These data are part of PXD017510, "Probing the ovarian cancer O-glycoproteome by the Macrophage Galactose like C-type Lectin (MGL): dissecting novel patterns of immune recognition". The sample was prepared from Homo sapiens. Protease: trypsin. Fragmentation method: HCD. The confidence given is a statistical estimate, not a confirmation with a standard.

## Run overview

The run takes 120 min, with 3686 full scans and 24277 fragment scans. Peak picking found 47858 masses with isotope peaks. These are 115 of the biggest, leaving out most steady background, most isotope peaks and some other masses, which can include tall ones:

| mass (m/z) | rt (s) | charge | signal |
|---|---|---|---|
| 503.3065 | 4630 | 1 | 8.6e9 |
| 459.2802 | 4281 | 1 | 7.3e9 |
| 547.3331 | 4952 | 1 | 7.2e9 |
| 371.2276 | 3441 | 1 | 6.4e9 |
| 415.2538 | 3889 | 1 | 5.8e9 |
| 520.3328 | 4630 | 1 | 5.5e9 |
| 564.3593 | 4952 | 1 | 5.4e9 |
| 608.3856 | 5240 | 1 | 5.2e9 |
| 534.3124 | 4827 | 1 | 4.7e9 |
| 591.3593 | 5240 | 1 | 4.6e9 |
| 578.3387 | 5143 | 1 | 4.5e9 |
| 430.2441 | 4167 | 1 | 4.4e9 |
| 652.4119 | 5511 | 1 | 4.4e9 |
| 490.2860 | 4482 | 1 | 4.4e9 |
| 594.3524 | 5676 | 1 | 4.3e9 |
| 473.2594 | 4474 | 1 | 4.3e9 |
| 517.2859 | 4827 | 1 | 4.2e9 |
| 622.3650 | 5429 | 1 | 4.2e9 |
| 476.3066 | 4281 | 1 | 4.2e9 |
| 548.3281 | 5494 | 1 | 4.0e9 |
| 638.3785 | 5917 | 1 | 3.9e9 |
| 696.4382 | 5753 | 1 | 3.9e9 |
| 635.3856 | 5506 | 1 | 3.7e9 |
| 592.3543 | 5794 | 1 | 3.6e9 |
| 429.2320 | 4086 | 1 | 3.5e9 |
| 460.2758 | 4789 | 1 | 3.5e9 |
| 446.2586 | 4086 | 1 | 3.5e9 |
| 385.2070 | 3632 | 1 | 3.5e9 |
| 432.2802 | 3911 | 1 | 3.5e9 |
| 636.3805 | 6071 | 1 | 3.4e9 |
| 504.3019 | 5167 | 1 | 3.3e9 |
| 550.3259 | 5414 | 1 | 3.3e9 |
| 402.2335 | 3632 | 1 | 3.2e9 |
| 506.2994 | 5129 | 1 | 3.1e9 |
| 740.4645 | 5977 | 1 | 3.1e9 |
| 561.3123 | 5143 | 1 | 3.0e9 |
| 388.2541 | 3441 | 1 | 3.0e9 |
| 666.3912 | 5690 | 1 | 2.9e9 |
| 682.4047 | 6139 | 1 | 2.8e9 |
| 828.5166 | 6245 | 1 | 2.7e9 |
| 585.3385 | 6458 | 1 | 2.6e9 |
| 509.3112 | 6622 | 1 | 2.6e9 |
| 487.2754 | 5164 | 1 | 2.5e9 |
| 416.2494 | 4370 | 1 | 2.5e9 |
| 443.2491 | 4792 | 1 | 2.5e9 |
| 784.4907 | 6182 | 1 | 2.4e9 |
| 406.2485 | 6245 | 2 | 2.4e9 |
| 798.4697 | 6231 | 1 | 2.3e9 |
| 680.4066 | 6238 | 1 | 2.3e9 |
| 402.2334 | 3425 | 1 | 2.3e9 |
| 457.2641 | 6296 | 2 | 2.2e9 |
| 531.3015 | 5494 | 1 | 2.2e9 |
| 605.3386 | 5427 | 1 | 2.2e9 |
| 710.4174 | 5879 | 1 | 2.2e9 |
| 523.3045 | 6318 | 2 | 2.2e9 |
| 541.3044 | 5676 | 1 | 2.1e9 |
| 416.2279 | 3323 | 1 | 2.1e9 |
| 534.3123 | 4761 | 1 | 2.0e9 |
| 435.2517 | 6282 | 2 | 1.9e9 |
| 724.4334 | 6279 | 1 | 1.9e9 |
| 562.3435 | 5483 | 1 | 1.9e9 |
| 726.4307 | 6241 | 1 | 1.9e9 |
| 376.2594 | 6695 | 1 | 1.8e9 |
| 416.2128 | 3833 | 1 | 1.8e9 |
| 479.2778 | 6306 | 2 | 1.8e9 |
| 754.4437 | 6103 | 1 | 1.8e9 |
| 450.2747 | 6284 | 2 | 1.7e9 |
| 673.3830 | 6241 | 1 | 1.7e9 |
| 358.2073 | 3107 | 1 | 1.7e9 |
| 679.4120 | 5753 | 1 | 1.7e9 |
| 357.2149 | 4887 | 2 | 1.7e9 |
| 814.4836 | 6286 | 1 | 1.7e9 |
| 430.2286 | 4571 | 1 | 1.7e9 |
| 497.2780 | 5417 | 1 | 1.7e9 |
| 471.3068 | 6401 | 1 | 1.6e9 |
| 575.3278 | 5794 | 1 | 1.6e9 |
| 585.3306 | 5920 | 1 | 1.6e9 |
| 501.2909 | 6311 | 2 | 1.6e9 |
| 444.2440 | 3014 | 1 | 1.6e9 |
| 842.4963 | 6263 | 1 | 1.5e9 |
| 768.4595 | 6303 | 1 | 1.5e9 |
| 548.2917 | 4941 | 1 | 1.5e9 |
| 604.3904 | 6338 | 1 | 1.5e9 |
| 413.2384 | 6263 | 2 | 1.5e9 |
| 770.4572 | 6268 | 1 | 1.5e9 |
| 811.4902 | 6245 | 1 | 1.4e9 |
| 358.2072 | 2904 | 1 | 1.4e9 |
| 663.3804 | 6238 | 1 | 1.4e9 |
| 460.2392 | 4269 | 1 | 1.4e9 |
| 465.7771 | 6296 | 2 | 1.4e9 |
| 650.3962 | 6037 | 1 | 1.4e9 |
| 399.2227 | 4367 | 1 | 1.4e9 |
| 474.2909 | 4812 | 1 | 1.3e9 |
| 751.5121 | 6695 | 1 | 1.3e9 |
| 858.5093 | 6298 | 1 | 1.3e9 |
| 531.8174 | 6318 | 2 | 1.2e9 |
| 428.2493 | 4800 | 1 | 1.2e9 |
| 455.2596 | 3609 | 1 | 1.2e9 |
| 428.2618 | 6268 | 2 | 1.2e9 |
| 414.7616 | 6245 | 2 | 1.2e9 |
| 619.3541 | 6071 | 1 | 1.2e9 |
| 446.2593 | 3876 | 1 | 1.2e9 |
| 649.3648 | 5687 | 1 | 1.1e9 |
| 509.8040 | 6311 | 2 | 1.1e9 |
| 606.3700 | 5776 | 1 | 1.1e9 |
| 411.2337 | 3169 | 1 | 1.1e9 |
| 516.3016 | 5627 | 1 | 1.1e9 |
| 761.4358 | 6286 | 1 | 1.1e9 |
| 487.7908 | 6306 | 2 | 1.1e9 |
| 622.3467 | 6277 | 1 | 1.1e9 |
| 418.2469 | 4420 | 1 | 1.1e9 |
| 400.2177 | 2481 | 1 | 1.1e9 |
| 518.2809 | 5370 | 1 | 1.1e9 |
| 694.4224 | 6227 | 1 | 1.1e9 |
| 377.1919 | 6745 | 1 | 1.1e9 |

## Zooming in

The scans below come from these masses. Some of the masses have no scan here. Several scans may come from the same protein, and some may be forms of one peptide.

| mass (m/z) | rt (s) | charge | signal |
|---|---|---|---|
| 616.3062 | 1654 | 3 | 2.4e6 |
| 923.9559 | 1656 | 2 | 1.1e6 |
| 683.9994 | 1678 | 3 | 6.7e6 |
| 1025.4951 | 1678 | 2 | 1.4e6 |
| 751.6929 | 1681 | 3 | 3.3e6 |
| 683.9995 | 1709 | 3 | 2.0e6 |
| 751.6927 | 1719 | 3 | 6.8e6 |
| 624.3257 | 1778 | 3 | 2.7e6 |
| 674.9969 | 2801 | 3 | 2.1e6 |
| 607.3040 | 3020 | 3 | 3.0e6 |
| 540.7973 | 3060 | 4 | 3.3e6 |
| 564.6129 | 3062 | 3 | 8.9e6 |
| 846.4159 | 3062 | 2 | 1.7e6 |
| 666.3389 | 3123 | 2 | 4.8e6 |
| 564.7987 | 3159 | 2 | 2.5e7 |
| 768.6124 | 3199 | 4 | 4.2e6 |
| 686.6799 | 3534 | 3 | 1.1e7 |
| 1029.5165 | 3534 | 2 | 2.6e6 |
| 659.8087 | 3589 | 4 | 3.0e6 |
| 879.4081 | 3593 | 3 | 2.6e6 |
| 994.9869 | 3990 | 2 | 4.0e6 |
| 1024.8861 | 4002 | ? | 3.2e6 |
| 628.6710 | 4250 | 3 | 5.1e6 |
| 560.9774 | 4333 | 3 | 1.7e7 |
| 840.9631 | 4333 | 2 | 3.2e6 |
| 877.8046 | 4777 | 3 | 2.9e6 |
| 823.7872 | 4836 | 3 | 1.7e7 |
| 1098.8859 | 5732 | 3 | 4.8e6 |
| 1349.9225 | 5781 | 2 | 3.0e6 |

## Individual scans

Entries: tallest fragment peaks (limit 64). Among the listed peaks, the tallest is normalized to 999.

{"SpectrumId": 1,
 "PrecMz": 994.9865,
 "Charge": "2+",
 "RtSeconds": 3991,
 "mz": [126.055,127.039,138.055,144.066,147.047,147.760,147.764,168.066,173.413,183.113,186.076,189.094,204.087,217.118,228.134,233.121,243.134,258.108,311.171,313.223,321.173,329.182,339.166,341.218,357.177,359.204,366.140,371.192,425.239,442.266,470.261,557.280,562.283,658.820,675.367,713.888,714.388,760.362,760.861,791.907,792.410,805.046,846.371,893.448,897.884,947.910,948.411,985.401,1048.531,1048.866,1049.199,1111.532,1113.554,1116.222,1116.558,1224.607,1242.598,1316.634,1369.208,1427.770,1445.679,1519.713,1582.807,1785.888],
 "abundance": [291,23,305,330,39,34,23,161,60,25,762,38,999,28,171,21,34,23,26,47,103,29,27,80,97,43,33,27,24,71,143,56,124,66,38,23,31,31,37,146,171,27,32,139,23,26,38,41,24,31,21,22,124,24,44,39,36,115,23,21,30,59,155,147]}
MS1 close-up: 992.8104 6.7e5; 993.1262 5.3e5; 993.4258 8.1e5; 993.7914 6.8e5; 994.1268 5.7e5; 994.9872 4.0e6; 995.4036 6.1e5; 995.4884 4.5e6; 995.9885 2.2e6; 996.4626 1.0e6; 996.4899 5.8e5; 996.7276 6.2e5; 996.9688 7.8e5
Peptide: GAVIEPEQGT[+203.0794]ELPS[+203.0794]R (very low, 35%)
Peak identities:
228.134 b3
313.223 a4
341.218 b4
442.266 a5
470.261 b5
562.283 y3
675.367 y4
760.362 y10++
760.861 y10++ isotope
1519.713 y10

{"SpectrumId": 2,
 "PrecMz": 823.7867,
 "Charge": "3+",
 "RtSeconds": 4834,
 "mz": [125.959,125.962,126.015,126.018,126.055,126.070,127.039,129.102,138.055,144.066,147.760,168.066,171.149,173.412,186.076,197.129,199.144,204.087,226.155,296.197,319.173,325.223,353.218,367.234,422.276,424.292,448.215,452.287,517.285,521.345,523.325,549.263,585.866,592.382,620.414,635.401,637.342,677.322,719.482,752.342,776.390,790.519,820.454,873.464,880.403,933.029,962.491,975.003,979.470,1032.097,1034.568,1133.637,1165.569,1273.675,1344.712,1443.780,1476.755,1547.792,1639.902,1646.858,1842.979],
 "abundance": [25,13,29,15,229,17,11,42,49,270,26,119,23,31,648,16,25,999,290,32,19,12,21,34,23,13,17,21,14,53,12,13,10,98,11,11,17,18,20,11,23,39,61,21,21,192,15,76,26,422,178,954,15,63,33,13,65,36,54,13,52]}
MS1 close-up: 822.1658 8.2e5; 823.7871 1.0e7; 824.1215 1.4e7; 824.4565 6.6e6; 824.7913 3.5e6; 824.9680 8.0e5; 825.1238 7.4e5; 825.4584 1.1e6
Peptide: VVPKPVVAPT[+203.0794]LSVVQT[+203.0794]EGSR (very low, 20%) or VVPKPVVAPT[+203.0794]LS[+203.0794]VVQTEGSR (very low, 15%)
Too few site-determining ions to place the modification firmly.
Peak identities, taking the likeliest candidate:
171.149 a2
199.144 b2
296.197 b3
319.173 y3
424.292 b4
448.215 y4
521.345 b5
620.414 b6
719.482 b7
752.342 y5
790.519 b8
880.403 y6
975.003 y15++
979.470 y7
1165.569 y9

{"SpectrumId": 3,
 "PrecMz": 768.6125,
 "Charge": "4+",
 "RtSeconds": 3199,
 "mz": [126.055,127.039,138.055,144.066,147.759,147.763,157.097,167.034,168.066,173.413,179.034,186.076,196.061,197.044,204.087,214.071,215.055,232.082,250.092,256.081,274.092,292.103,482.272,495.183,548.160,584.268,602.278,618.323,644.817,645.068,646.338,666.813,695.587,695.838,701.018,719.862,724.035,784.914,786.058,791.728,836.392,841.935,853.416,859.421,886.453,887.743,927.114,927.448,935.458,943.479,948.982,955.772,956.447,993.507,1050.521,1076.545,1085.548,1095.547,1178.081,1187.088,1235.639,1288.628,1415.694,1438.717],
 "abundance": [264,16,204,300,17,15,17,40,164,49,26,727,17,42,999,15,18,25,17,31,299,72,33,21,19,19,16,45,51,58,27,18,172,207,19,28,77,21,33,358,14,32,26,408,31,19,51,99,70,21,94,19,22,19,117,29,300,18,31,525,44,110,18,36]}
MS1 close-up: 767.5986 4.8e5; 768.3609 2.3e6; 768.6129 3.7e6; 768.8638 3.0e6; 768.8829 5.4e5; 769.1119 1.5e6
Peptide: no peptide assigned

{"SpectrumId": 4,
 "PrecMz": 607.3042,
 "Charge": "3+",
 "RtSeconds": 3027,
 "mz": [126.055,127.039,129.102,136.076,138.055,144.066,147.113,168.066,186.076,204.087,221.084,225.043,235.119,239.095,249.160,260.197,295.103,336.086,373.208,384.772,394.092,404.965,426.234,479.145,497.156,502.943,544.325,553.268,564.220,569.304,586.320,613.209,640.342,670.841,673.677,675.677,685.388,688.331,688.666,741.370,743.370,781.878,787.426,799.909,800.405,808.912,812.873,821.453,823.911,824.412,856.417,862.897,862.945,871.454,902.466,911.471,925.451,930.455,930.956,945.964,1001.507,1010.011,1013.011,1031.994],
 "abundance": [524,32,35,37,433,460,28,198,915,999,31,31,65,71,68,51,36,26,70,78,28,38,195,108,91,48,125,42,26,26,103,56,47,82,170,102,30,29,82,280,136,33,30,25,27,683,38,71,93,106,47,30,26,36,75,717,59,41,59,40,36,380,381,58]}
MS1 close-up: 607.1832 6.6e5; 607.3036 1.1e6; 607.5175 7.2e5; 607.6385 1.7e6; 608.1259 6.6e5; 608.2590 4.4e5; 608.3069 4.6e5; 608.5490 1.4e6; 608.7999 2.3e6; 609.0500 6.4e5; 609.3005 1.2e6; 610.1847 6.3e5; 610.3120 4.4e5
Peptide: not identified

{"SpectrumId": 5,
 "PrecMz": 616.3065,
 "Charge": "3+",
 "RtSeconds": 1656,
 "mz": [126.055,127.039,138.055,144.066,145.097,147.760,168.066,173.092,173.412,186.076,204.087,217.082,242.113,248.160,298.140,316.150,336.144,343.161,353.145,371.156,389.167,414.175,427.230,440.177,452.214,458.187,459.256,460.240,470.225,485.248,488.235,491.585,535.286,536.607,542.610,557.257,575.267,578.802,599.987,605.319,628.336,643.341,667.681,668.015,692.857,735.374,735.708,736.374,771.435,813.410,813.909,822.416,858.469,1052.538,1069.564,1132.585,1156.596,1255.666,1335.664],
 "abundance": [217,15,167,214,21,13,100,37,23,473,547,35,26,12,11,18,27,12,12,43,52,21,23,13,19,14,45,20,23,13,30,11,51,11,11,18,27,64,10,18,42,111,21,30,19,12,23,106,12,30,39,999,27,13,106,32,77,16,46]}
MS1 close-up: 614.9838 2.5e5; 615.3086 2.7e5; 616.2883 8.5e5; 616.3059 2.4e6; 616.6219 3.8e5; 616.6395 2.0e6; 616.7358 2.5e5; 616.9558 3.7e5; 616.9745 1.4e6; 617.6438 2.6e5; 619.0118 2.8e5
Peptide: ATSEVSPNSKPSPNTK, carrying O-linked sugar of composition HexNAc1 (+203.079 Da) at an undetermined site (fairly high, 90%)
Peak identities:
138.055 HexNAc fragment
144.066 HexNAc fragment
145.097 a2
168.066 HexNAc-2H2O
173.092 b2
186.076 HexNAc-H2O
204.087 HexNAc
217.082 int. SE
242.113 b3-H2O
248.160 y2
298.140 int. SEV-H2O
316.150 int. SEV
371.156 b4-H2O
389.167 b4
427.230 int. PNSK
459.256 y4
460.240 a5
470.225 b5-H2O
488.235 b5
535.286 y10++
557.257 b6-H2O
575.267 b6
578.802 y11++
628.336 y12++
643.341 y6
692.857 y13++
736.374 y14++
771.435 y7
822.416 Y0++
858.469 y8
1052.538 y10-NH3
1069.564 y10
1156.596 y11
1255.666 y12

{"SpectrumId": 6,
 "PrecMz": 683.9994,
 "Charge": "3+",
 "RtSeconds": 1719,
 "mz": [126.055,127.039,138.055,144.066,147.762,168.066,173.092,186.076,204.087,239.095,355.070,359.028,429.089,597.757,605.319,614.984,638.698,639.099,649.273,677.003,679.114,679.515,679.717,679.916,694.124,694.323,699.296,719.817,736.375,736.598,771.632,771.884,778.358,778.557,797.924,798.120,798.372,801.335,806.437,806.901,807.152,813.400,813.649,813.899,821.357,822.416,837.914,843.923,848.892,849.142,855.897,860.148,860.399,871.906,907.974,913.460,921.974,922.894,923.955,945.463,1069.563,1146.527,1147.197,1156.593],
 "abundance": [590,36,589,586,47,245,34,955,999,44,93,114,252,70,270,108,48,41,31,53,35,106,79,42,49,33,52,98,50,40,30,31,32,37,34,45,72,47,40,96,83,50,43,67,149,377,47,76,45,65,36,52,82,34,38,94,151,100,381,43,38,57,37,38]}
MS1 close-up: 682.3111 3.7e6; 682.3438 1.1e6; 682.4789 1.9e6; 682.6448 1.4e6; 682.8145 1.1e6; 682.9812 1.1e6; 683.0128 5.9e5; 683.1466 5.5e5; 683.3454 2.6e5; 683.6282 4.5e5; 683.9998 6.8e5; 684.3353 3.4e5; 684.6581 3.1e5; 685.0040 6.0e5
Peptide: unassigned

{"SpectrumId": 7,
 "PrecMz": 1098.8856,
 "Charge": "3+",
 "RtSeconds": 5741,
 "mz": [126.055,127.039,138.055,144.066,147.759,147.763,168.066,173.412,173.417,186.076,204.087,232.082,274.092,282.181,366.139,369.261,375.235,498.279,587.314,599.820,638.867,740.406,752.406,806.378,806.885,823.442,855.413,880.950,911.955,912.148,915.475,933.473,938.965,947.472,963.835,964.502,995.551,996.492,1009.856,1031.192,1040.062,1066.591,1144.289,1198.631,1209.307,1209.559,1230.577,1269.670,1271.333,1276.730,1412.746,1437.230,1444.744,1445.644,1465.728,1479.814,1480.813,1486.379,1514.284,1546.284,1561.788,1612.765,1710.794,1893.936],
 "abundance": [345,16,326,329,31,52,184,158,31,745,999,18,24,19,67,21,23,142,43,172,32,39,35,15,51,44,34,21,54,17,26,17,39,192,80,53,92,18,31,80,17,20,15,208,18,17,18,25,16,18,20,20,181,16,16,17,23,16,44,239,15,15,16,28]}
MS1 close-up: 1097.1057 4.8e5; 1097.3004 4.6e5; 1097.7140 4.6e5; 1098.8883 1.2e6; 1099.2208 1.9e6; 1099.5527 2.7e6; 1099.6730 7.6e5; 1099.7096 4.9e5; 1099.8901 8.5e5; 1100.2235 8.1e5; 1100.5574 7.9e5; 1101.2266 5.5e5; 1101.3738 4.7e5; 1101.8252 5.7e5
Peptide: no reliable match

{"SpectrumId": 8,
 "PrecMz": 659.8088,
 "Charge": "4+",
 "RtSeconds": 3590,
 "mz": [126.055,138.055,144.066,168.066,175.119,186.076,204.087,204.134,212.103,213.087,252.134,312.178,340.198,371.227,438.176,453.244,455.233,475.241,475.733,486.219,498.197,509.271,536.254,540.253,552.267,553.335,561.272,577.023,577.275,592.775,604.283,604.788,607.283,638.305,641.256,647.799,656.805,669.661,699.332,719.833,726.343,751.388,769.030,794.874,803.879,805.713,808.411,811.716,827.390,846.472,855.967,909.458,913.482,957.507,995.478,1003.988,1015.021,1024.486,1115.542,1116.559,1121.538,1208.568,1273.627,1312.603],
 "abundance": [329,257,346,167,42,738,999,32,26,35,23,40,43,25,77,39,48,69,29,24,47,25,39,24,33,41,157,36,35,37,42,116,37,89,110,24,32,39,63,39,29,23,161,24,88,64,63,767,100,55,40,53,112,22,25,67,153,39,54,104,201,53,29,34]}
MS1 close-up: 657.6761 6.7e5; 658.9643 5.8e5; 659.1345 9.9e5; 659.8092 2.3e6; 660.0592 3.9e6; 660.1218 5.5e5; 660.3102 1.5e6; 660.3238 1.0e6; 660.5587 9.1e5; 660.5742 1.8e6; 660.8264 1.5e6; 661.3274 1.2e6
Peptide: GAPNKEETPATESPDTGLYYHR and O-linked sugar of composition HexNAc1 (+203.079 Da), position not fixed by the fragments (fairly high, 90%)
Peak identities:
138.055 HexNAc fragment
144.066 HexNAc fragment
168.066 HexNAc-2H2O
175.119 y1
186.076 HexNAc-H2O
204.087 HexNAc
212.103 int. PN
213.087 int. PD
312.178 y2
340.198 int. PNK
455.233 y7++
475.241 y3
486.219 int. PATES
536.254 y14+++
540.253 b11-NH3++
552.267 y9-H2O++
561.272 y9++
577.023 y20++++
577.275 int. LYYH
604.283 b12-H2O++
604.788 y10++
638.305 y4
647.799 b13-H2O++
656.805 b13++
699.332 int. PNKEET
719.833 y12++
726.343 b7
751.388 y5
769.030 y20+++
794.874 y14-H2O++
803.879 y14++
808.411 y6
811.716 Y0+++
827.390 b8
909.458 y7
995.478 b10
1024.486 y8
1121.538 y9
1208.568 y10
1312.603 b13

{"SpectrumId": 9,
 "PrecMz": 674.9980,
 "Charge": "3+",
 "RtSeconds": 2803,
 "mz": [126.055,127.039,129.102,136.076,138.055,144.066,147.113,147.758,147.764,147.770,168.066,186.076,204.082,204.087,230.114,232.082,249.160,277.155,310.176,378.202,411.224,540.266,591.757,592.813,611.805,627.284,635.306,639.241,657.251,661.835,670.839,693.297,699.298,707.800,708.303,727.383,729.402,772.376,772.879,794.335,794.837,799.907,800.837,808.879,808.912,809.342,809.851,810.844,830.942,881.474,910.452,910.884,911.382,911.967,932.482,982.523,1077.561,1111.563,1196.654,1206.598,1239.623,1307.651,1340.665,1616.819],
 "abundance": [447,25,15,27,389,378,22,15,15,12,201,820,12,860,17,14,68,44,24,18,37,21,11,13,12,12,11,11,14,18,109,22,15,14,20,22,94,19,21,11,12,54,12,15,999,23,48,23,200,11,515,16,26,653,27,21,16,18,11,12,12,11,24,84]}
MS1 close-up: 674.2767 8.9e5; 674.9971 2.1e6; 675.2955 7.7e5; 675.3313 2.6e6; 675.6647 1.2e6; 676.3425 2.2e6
Peptide: YLTQETNKVETYK plus O-linked sugar of composition HexNAc2 (+406.159 Da), site not determined (fairly high, 90%)
Peak identities:
129.102 y1-H2O
136.076 imm(Y)
138.055 HexNAc fragment
144.066 HexNAc fragment
147.113 y1
168.066 HexNAc-2H2O
186.076 HexNAc-H2O
204.087 HexNAc
230.114 int. TQ
249.160 a2
277.155 b2
310.176 y2
378.202 b3
411.224 y3
540.266 y4
611.805 y10-NH3++
635.306 b5
661.835 y11-H2O++
670.839 y11++
727.383 y12++
808.912 Y0++
881.474 y7
910.452 Y1++
982.523 y8
1077.561 b9
1111.563 y9
1206.598 b10
1239.623 y10
1307.651 b11
1340.665 y11
1616.819 Y0

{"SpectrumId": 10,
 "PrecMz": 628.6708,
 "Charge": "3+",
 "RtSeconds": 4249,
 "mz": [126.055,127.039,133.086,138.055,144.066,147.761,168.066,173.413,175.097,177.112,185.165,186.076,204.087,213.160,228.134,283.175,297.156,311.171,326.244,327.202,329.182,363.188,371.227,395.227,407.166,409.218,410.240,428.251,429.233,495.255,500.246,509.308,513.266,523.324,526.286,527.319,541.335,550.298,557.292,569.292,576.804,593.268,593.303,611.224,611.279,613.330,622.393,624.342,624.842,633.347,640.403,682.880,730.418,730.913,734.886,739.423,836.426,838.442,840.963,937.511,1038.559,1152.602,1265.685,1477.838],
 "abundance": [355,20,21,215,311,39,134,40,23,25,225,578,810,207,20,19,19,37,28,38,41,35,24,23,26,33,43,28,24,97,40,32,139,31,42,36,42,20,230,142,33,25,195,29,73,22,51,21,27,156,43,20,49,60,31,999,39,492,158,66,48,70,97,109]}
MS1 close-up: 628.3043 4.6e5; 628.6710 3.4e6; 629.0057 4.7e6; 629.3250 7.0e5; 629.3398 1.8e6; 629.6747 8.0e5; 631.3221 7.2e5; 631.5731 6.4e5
Peptide: IVINTVPQLHSEK with O-linked sugar of composition HexNAc2 (+406.159 Da); the site is not settled (fairly high, 90%)
Peak identities:
138.055 HexNAc fragment
144.066 HexNAc fragment
168.066 HexNAc-2H2O
185.165 a2
186.076 HexNAc-H2O
204.087 HexNAc
213.160 b2
228.134 int. IN
311.171 int. INT-H2O
326.244 b3
327.202 int. VIN
329.182 int. INT
363.188 y3
428.251 int. VINT
500.246 y4
523.324 b5-H2O
541.335 b5
576.804 y10++
613.330 y5
622.393 b6-H2O
624.342 y11-H2O++
624.842 y11-H2O++ isotope
633.347 y11++
640.403 b6
682.880 y12++
739.423 Y0++
838.442 y7
840.963 Y1++
937.511 y8
1038.559 y9
1152.602 y10
1265.685 y11
1477.838 Y0

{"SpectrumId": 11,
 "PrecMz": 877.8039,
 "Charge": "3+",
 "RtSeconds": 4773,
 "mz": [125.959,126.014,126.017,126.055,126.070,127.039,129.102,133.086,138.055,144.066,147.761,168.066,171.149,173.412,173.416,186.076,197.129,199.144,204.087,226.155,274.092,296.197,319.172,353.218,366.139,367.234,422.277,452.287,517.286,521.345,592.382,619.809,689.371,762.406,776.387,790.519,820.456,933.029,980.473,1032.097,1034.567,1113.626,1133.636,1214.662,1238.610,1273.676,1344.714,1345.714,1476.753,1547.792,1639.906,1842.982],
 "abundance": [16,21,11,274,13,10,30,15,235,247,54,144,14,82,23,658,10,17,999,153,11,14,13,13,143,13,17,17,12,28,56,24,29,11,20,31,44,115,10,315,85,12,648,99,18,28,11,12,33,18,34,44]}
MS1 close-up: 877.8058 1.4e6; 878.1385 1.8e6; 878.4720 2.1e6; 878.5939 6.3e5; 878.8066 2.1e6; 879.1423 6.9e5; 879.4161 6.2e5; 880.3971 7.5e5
Peptide: VVPKPVVAPTLSVVQTEGSR, carrying O-linked sugar of composition HexNAc2Hex1 (+568.212 Da) at an undetermined site (fairly high, 90%)
Peak identities:
138.055 HexNAc fragment
144.066 HexNAc fragment
168.066 HexNAc-2H2O
171.149 a2
186.076 HexNAc-H2O
197.129 int. VP
199.144 b2
204.087 HexNAc
226.155 int. PK
296.197 b3
319.172 y3
366.139 HexHexNAc
367.234 int. PVVA
422.277 int. VPKP
521.345 b5
592.382 int. PKPVVA
776.387 y7
790.519 b8
820.456 y16++
933.029 y18++
1032.097 Y0++
1133.636 Y1++
1273.676 y12
1344.714 y13
1345.714 y13 isotope
1639.906 y16

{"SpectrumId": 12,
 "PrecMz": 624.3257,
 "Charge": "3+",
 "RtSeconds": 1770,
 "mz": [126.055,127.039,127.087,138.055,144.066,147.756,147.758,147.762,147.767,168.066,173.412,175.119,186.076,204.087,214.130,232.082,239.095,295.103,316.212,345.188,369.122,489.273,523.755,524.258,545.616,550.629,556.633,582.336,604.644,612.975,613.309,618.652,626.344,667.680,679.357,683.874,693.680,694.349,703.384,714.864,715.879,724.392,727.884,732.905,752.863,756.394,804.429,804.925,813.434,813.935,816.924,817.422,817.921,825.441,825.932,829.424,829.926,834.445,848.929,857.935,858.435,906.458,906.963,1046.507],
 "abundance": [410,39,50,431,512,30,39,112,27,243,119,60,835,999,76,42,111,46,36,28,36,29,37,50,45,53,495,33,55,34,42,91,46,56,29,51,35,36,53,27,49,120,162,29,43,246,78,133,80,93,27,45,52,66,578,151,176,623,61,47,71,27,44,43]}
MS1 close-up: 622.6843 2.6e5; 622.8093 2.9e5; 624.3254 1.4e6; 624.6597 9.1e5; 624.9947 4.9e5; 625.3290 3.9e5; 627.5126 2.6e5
Peptide: unidentified

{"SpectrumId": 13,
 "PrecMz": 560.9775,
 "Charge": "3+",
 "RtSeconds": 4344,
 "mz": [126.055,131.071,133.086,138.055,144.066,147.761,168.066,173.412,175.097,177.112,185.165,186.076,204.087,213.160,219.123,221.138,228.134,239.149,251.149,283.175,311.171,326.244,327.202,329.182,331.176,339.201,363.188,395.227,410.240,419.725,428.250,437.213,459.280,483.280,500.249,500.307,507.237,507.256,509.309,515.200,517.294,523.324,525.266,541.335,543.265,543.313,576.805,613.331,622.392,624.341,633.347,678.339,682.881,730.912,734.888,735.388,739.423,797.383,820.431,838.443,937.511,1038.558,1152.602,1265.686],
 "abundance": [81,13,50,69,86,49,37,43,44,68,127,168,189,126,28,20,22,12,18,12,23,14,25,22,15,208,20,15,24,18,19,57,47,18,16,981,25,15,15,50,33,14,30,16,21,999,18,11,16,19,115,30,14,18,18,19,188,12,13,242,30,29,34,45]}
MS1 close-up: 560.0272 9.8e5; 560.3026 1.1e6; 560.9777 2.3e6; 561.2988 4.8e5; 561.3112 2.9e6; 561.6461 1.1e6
Peptide: IVINTVPQLHSEK + O-linked sugar of composition HexNAc1 (+203.079 Da) (site open) (fairly high, 90%)
Peak identities:
138.055 HexNAc fragment
144.066 HexNAc fragment
168.066 HexNAc-2H2O
185.165 a2
186.076 HexNAc-H2O
204.087 HexNAc
213.160 b2
311.171 int. INT-H2O
326.244 b3
327.202 int. VIN
329.182 int. INT
339.201 int. PQL
363.188 y3
419.725 y7++
428.250 int. VINT
500.249 y4
523.324 b5-H2O
541.335 b5
576.805 y10++
613.331 y5
622.392 b6-H2O
624.341 y11-H2O++
633.347 y11++
682.881 y12++
739.423 Y0++
820.431 y7-H2O
838.443 y7
937.511 y8
1038.558 y9
1152.602 y10
1265.686 y11

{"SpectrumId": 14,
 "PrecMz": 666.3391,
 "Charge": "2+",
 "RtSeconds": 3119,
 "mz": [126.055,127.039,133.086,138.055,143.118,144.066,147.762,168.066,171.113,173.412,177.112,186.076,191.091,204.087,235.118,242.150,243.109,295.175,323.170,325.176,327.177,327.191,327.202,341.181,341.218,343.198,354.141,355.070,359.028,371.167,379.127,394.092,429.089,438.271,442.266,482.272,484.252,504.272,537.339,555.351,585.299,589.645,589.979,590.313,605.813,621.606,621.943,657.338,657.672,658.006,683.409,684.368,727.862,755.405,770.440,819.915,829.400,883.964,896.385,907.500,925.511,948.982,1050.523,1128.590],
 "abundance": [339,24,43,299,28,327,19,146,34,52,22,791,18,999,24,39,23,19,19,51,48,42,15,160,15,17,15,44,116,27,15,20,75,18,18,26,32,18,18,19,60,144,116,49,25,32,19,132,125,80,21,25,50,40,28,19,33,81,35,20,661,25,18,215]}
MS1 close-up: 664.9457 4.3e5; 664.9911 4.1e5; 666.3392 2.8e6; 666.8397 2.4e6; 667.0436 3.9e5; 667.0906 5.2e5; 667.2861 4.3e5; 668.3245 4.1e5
Peptide: AVAVTLQSH, carrying O-linked sugar of composition HexNAc2 (+406.159 Da) at an undetermined site (fairly high, 90%)
Peak identities:
138.055 HexNAc fragment
143.118 a2
144.066 HexNAc fragment
168.066 HexNAc-2H2O
171.113 b2
186.076 HexNAc-H2O
204.087 HexNAc
242.150 b3
243.109 y2
341.218 b4
343.198 int. TLQ
354.141 y3-NH3
371.167 y3
442.266 b5
484.252 y4
537.339 b6-H2O
555.351 b6
585.299 y5
683.409 b7
684.368 y6
755.405 y7
770.440 b8
925.511 Y0
1128.590 Y1

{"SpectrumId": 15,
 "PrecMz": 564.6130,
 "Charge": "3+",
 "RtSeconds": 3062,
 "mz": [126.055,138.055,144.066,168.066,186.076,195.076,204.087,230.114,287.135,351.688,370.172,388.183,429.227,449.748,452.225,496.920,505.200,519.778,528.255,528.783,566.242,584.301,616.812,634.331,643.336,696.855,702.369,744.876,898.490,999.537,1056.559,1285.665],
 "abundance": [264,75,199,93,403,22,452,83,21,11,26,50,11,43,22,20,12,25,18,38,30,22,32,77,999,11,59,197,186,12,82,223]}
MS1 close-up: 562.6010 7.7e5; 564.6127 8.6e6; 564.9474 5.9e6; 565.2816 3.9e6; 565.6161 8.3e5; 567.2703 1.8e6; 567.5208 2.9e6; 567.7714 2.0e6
Peptide: TQGTPVHLNYR with O-linked sugar of composition HexNAc2 (+406.159 Da); the site is not settled (fairly high, 90%)
Peak identities:
138.055 HexNAc fragment
144.066 HexNAc fragment
168.066 HexNAc-2H2O
186.076 HexNAc-H2O
204.087 HexNAc
230.114 b2
287.135 b3
351.688 y5++
370.172 b4-H2O
388.183 b4
429.227 Y0+++
449.748 y7++
452.225 y3
496.920 Y1+++
519.778 y9-H2O++
528.255 int. HLNY
528.783 y9++
584.301 b6
643.336 Y0++
702.369 y5
744.876 Y1++
898.490 y7
999.537 y8
1056.559 y9
1285.665 Y0

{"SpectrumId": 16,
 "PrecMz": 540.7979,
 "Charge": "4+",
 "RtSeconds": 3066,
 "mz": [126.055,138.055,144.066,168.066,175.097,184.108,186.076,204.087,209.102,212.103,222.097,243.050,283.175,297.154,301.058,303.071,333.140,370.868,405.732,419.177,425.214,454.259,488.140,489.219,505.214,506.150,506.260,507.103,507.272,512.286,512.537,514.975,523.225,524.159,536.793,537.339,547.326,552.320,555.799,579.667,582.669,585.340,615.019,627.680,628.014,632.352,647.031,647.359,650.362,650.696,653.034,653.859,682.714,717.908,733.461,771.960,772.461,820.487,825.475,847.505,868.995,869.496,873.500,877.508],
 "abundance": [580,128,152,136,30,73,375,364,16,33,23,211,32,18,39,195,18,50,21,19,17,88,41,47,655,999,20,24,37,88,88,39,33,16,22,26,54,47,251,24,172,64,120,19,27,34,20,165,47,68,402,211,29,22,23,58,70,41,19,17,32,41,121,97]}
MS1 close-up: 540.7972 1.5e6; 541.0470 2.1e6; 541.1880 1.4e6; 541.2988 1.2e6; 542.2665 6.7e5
Peptide: unidentified

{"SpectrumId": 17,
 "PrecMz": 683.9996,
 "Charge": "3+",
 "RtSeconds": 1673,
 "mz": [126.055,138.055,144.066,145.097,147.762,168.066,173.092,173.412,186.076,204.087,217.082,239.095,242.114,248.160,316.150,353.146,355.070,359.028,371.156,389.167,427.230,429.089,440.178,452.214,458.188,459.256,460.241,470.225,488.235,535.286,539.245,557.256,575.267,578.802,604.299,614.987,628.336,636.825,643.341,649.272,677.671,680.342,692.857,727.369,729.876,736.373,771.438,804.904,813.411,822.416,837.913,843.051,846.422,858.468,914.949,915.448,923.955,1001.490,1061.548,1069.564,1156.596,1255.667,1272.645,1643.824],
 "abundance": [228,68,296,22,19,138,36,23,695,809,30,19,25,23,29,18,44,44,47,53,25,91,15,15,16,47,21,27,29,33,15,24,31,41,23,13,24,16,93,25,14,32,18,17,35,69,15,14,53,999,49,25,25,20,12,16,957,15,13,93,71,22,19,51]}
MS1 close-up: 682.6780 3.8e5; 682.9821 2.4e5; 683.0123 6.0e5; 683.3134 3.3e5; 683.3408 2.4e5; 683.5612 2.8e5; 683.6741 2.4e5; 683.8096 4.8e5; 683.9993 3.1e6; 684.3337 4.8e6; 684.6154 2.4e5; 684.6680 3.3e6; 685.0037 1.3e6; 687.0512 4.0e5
Peptide: ATSEVSPNSKPSPNTK with O-linked sugar of composition HexNAc2 (+406.159 Da); the site is not settled (fairly high, 90%)
Peak identities:
138.055 HexNAc fragment
144.066 HexNAc fragment
145.097 a2
168.066 HexNAc-2H2O
173.092 b2
186.076 HexNAc-H2O
204.087 HexNAc
217.082 int. SE
242.114 b3-H2O
248.160 y2
316.150 int. SEV
371.156 b4-H2O
389.167 b4
427.230 int. PNSK
459.256 y4
460.241 a5
470.225 b5-H2O
488.235 b5
535.286 y10++
557.256 b6-H2O
575.267 b6
578.802 y11++
628.336 y12++
643.341 y6
692.857 y13++
727.369 y14-H2O++
736.373 y14++
771.438 y7
822.416 Y0++
858.468 y8
923.955 Y1++
1001.490 b10
1069.564 y10
1156.596 y11
1255.667 y12
1643.824 Y0

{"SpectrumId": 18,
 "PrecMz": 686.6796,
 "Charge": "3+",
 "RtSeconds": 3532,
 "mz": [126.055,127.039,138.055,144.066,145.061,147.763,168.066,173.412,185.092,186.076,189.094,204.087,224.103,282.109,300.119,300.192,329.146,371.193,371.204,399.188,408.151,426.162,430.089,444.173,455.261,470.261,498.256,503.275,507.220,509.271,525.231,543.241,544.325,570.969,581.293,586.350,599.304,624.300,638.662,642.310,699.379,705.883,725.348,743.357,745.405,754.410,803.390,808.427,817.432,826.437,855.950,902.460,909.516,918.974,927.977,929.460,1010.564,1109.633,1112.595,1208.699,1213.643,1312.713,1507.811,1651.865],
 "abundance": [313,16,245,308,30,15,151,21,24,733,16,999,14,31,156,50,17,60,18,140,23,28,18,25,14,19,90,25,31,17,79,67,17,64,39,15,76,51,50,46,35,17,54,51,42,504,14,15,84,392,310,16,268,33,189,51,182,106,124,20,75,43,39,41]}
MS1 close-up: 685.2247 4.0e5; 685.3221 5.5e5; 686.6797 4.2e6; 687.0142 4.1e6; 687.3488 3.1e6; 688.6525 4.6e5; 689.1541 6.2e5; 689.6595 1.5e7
Peptide: GSPSDVVTPIVTQHSK with O-linked sugar of composition HexNAc2 (+406.159 Da) (unlocalised) (fairly high, 90%)
Peak identities:
138.055 HexNAc fragment
144.066 HexNAc fragment
145.061 b2
168.066 HexNAc-2H2O
185.092 int. SP
186.076 HexNAc-H2O
204.087 HexNAc
224.103 b3-H2O
282.109 int. PSD-H2O
300.119 int. PSD
300.192 int. VVT
329.146 b4
371.204 y3
399.188 int. PSDV
426.162 b5-H2O
444.173 b5
455.261 y8++
498.256 int. PSDVV
503.275 y14+++
525.231 b6-H2O
543.241 b6
599.304 int. PSDVVT
624.300 b7-H2O
642.310 b7
699.379 y6
705.883 y13++
725.348 b8-H2O
743.357 b8
745.405 y14-H2O++
754.410 y14++
826.437 Y0++
909.516 y8
927.977 Y1++
1010.564 y9
1109.633 y10
1208.699 y11
1507.811 y14
1651.865 Y0

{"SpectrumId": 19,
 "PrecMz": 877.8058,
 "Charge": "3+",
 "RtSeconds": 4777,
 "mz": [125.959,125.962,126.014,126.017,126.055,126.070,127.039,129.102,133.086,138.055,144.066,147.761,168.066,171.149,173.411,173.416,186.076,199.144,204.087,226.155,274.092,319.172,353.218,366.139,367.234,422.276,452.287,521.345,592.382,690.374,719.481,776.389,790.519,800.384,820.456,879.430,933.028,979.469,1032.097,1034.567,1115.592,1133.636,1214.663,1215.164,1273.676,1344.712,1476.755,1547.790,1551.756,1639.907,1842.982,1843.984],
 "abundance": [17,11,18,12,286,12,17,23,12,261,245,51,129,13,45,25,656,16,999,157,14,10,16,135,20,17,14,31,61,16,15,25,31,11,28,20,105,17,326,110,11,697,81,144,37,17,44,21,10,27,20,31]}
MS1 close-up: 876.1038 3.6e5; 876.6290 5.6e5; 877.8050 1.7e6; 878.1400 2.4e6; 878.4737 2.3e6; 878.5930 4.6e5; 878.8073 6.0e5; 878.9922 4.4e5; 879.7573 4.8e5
Peptide: no confident match

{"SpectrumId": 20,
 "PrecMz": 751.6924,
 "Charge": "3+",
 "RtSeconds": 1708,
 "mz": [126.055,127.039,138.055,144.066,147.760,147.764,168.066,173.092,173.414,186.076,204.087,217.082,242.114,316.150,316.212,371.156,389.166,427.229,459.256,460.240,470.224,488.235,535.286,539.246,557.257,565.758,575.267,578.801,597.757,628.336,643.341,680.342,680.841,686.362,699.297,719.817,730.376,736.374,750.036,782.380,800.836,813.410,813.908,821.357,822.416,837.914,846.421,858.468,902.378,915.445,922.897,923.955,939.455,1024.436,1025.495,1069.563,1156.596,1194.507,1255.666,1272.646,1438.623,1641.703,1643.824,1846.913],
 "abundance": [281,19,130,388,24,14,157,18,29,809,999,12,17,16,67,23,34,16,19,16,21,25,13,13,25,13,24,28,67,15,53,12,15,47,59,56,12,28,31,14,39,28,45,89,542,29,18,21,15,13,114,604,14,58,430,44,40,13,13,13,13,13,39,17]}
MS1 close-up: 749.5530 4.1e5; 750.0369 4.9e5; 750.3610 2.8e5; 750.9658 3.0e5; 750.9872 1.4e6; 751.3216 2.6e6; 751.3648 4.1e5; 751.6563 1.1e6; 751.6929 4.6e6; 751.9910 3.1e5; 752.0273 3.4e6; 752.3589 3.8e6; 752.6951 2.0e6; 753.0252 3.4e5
Peptide: ATSEVSPNSKPSPNTK + O-linked sugar of composition HexNAc3 (+609.238 Da) (site open) (fairly high, 90%)
Peak identities:
138.055 HexNAc fragment
144.066 HexNAc fragment
168.066 HexNAc-2H2O
173.092 b2
186.076 HexNAc-H2O
204.087 HexNAc
217.082 int. SE
242.114 b3-H2O
316.150 int. SEV
371.156 b4-H2O
389.166 b4
427.229 int. PNSK
459.256 y4
460.240 a5
470.224 b5-H2O
488.235 b5
535.286 y10++
557.257 b6-H2O
575.267 b6
578.801 y11++
628.336 y12++
643.341 y6
736.374 y14++
822.416 Y0++
858.468 y8
923.955 Y1++
1069.563 y10
1156.596 y11
1255.666 y12
1643.824 Y0
1846.913 Y1

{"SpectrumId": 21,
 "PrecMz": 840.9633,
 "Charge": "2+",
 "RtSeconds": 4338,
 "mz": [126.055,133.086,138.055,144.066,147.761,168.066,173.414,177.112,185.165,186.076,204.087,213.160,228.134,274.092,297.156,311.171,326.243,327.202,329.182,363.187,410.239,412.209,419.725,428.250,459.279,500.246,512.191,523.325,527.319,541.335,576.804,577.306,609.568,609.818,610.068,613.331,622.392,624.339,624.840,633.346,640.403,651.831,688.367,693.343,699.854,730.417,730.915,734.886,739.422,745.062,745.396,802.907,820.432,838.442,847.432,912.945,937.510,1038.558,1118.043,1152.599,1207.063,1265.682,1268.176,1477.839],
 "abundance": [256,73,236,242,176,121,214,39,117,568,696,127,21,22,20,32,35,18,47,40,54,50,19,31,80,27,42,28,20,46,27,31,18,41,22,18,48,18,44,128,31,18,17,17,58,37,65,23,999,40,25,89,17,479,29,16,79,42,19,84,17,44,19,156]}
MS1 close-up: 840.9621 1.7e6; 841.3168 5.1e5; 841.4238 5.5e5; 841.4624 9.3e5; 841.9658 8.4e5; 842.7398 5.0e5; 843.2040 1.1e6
Peptide: IVINTVPQLHSEK, carrying O-linked sugar of composition HexNAc1 (+203.079 Da) at an undetermined site (fairly high, 90%)
Peak identities:
138.055 HexNAc fragment
144.066 HexNAc fragment
168.066 HexNAc-2H2O
185.165 a2
186.076 HexNAc-H2O
204.087 HexNAc
213.160 b2
228.134 int. IN
311.171 int. INT-H2O
326.243 b3
327.202 int. VIN
329.182 int. INT
363.187 y3
419.725 y7++
428.250 int. VINT
500.246 y4
523.325 b5-H2O
541.335 b5
576.804 y10++
577.306 y10++ isotope
613.331 y5
622.392 b6-H2O
624.339 y11-H2O++
633.346 y11++
640.403 b6
739.422 Y0++
820.432 y7-H2O
838.442 y7
937.510 y8
1038.558 y9
1152.599 y10
1265.682 y11
1477.839 Y0

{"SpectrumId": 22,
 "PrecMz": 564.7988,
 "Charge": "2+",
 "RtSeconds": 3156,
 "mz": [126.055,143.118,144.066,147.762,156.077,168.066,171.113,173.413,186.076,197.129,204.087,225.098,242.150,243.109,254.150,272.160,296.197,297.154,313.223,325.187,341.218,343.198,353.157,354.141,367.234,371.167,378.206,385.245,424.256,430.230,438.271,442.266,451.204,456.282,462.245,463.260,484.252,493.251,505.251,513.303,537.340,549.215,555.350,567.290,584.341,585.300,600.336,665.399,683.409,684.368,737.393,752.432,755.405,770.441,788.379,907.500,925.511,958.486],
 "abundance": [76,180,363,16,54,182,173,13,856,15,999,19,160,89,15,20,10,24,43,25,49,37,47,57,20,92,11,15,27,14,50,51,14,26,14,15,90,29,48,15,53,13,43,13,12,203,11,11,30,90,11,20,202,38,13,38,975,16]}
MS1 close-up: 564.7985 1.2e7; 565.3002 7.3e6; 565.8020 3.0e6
Peptide: AVAVT[+203.0794]LQSH (low, 50%)
Peak identities:
143.118 a2
156.077 y1
171.113 b2
225.098 y2-H2O
242.150 b3
243.109 y2
313.223 a4
341.218 b4
353.157 y3-H2O
354.141 y3-NH3
371.167 y3
484.252 y4
788.379 y5
958.486 y7

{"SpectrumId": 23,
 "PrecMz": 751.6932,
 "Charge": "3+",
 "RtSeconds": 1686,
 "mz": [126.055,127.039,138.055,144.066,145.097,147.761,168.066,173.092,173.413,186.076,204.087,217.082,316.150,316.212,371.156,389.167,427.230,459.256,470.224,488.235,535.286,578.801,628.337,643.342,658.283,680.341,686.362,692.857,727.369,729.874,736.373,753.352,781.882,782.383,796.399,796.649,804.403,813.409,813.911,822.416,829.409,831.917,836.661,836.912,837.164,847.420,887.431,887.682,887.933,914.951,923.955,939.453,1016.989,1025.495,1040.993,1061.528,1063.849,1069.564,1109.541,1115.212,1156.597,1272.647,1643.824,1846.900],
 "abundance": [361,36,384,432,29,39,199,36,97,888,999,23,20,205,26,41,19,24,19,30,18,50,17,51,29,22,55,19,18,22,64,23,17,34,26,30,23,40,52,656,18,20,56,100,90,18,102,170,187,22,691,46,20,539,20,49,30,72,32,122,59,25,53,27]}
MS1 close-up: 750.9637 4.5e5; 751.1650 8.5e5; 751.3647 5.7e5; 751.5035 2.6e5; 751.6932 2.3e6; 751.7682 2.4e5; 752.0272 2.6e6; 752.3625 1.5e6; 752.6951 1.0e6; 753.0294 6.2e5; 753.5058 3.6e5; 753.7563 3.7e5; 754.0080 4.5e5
Peptide: ATSEVSPNSKPSPNTK plus O-linked sugar of composition HexNAc3 (+609.238 Da), site not determined (fairly high, 90%)
Peak identities:
138.055 HexNAc fragment
144.066 HexNAc fragment
145.097 a2
168.066 HexNAc-2H2O
173.092 b2
186.076 HexNAc-H2O
204.087 HexNAc
217.082 int. SE
316.150 int. SEV
371.156 b4-H2O
389.167 b4
427.230 int. PNSK
459.256 y4
470.224 b5-H2O
488.235 b5
535.286 y10++
578.801 y11++
628.337 y12++
643.342 y6
692.857 y13++
727.369 y14-H2O++
736.373 y14++
822.416 Y0++
923.955 Y1++
1069.564 y10
1156.597 y11
1643.824 Y0
1846.900 Y1

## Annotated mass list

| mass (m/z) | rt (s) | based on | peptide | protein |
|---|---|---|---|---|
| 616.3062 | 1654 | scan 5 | ATSEVSPNSKPSPNTK, carrying O-linked sugar of composition HexNAc1 (+203.079 Da) at an undetermined site | PTHLH |
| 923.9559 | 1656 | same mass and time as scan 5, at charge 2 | ATSEVSPNSKPSPNTK plus O-linked sugar of composition HexNAc1 (+203.079 Da), site not determined | PTHLH |
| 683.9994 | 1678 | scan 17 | ATSEVSPNSKPSPNTK and O-linked sugar of composition HexNAc2 (+406.159 Da), position not fixed by the fragments | PTHLH |
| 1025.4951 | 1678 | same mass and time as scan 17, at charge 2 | ATSEVSPNSKPSPNTK plus O-linked sugar of composition HexNAc2 (+406.159 Da), site not determined | PTHLH |
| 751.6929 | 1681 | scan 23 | ATSEVSPNSKPSPNTK with O-linked sugar of composition HexNAc3 (+609.238 Da) (unlocalised) | PTHLH |
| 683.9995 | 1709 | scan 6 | unknown | - |
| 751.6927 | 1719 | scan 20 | ATSEVSPNSKPSPNTK, carrying O-linked sugar of composition HexNAc3 (+609.238 Da) at an undetermined site | PTHLH |
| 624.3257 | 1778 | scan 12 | unknown | - |
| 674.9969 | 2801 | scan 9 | YLTQETNKVETYK with O-linked sugar of composition HexNAc2 (+406.159 Da) (unlocalised) | PTHLH |
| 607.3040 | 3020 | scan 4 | unknown | - |
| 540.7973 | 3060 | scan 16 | unknown | - |
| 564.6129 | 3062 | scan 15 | TQGTPVHLNYR and O-linked sugar of composition HexNAc2 (+406.159 Da), position not fixed by the fragments | MAN1B1 |
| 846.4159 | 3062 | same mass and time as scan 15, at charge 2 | TQGTPVHLNYR, carrying O-linked sugar of composition HexNAc2 (+406.159 Da) at an undetermined site | MAN1B1 |
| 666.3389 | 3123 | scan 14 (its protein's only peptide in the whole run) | AVAVTLQSH with O-linked sugar of composition HexNAc2 (+406.159 Da) (unlocalised) | YIPF3 (rests on one peptide) |
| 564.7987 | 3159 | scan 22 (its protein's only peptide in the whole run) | AVAVT[+203.0794]LQSH (only a guess) | YIPF3, if the peptide is right (rests on one peptide) |
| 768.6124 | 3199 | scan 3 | unknown | - |
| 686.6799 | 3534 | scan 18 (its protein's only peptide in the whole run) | GSPSDVVTPIVTQHSK, carrying O-linked sugar of composition HexNAc2 (+406.159 Da) at an undetermined site | KIAA0319L (rests on one peptide) |
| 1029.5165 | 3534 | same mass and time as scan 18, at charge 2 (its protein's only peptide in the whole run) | GSPSDVVTPIVTQHSK and O-linked sugar of composition HexNAc2 (+406.159 Da), position not fixed by the fragments | KIAA0319L (rests on one peptide) |
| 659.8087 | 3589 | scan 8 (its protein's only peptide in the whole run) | GAPNKEETPATESPDTGLYYHR with O-linked sugar of composition HexNAc1 (+203.079 Da); the site is not settled | NUCB1 (rests on one peptide) |
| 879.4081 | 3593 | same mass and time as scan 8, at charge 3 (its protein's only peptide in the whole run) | GAPNKEETPATESPDTGLYYHR + O-linked sugar of composition HexNAc1 (+203.079 Da) (site open) | NUCB1 (rests on one peptide) |
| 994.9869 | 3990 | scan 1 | GAVIEPEQGT[+203.0794]ELPS[+203.0794]R (only a guess) | MAN1B1, if the peptide is right |
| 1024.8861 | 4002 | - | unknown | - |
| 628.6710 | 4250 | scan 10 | IVINTVPQLHSEK + O-linked sugar of composition HexNAc2 (+406.159 Da) (site open) | SEMA4D |
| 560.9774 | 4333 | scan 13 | IVINTVPQLHSEK and O-linked sugar of composition HexNAc1 (+203.079 Da), position not fixed by the fragments | SEMA4D |
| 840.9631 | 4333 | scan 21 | IVINTVPQLHSEK with O-linked sugar of composition HexNAc1 (+203.079 Da); the site is not settled | SEMA4D |
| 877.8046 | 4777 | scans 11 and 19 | VVPKPVVAPTLSVVQTEGSR with O-linked sugar of composition HexNAc2Hex1 (+568.212 Da); the site is not settled | SEMA4D |
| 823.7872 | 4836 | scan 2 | VVPKPVVAPT[+203.0794]LSVVQT[+203.0794]EGSR (only a guess) | SEMA4D, if the peptide is right |
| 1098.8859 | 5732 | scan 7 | unknown | - |
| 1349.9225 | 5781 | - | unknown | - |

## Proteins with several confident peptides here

- Scans 5, 9, 17, 20 and 23: 2 peptides of Parathyroid hormone-related protein (PTHLH, P12272). These scans cover residues 74-89 and 103-115 of its 177 residues.
- Scans 10, 11, 13 and 21: 2 peptides of Semaphorin-4D (SEMA4D, Q92854). These scans cover residues 648-667 and 712-724 of its 862 residues. Scan 2 may belong here too.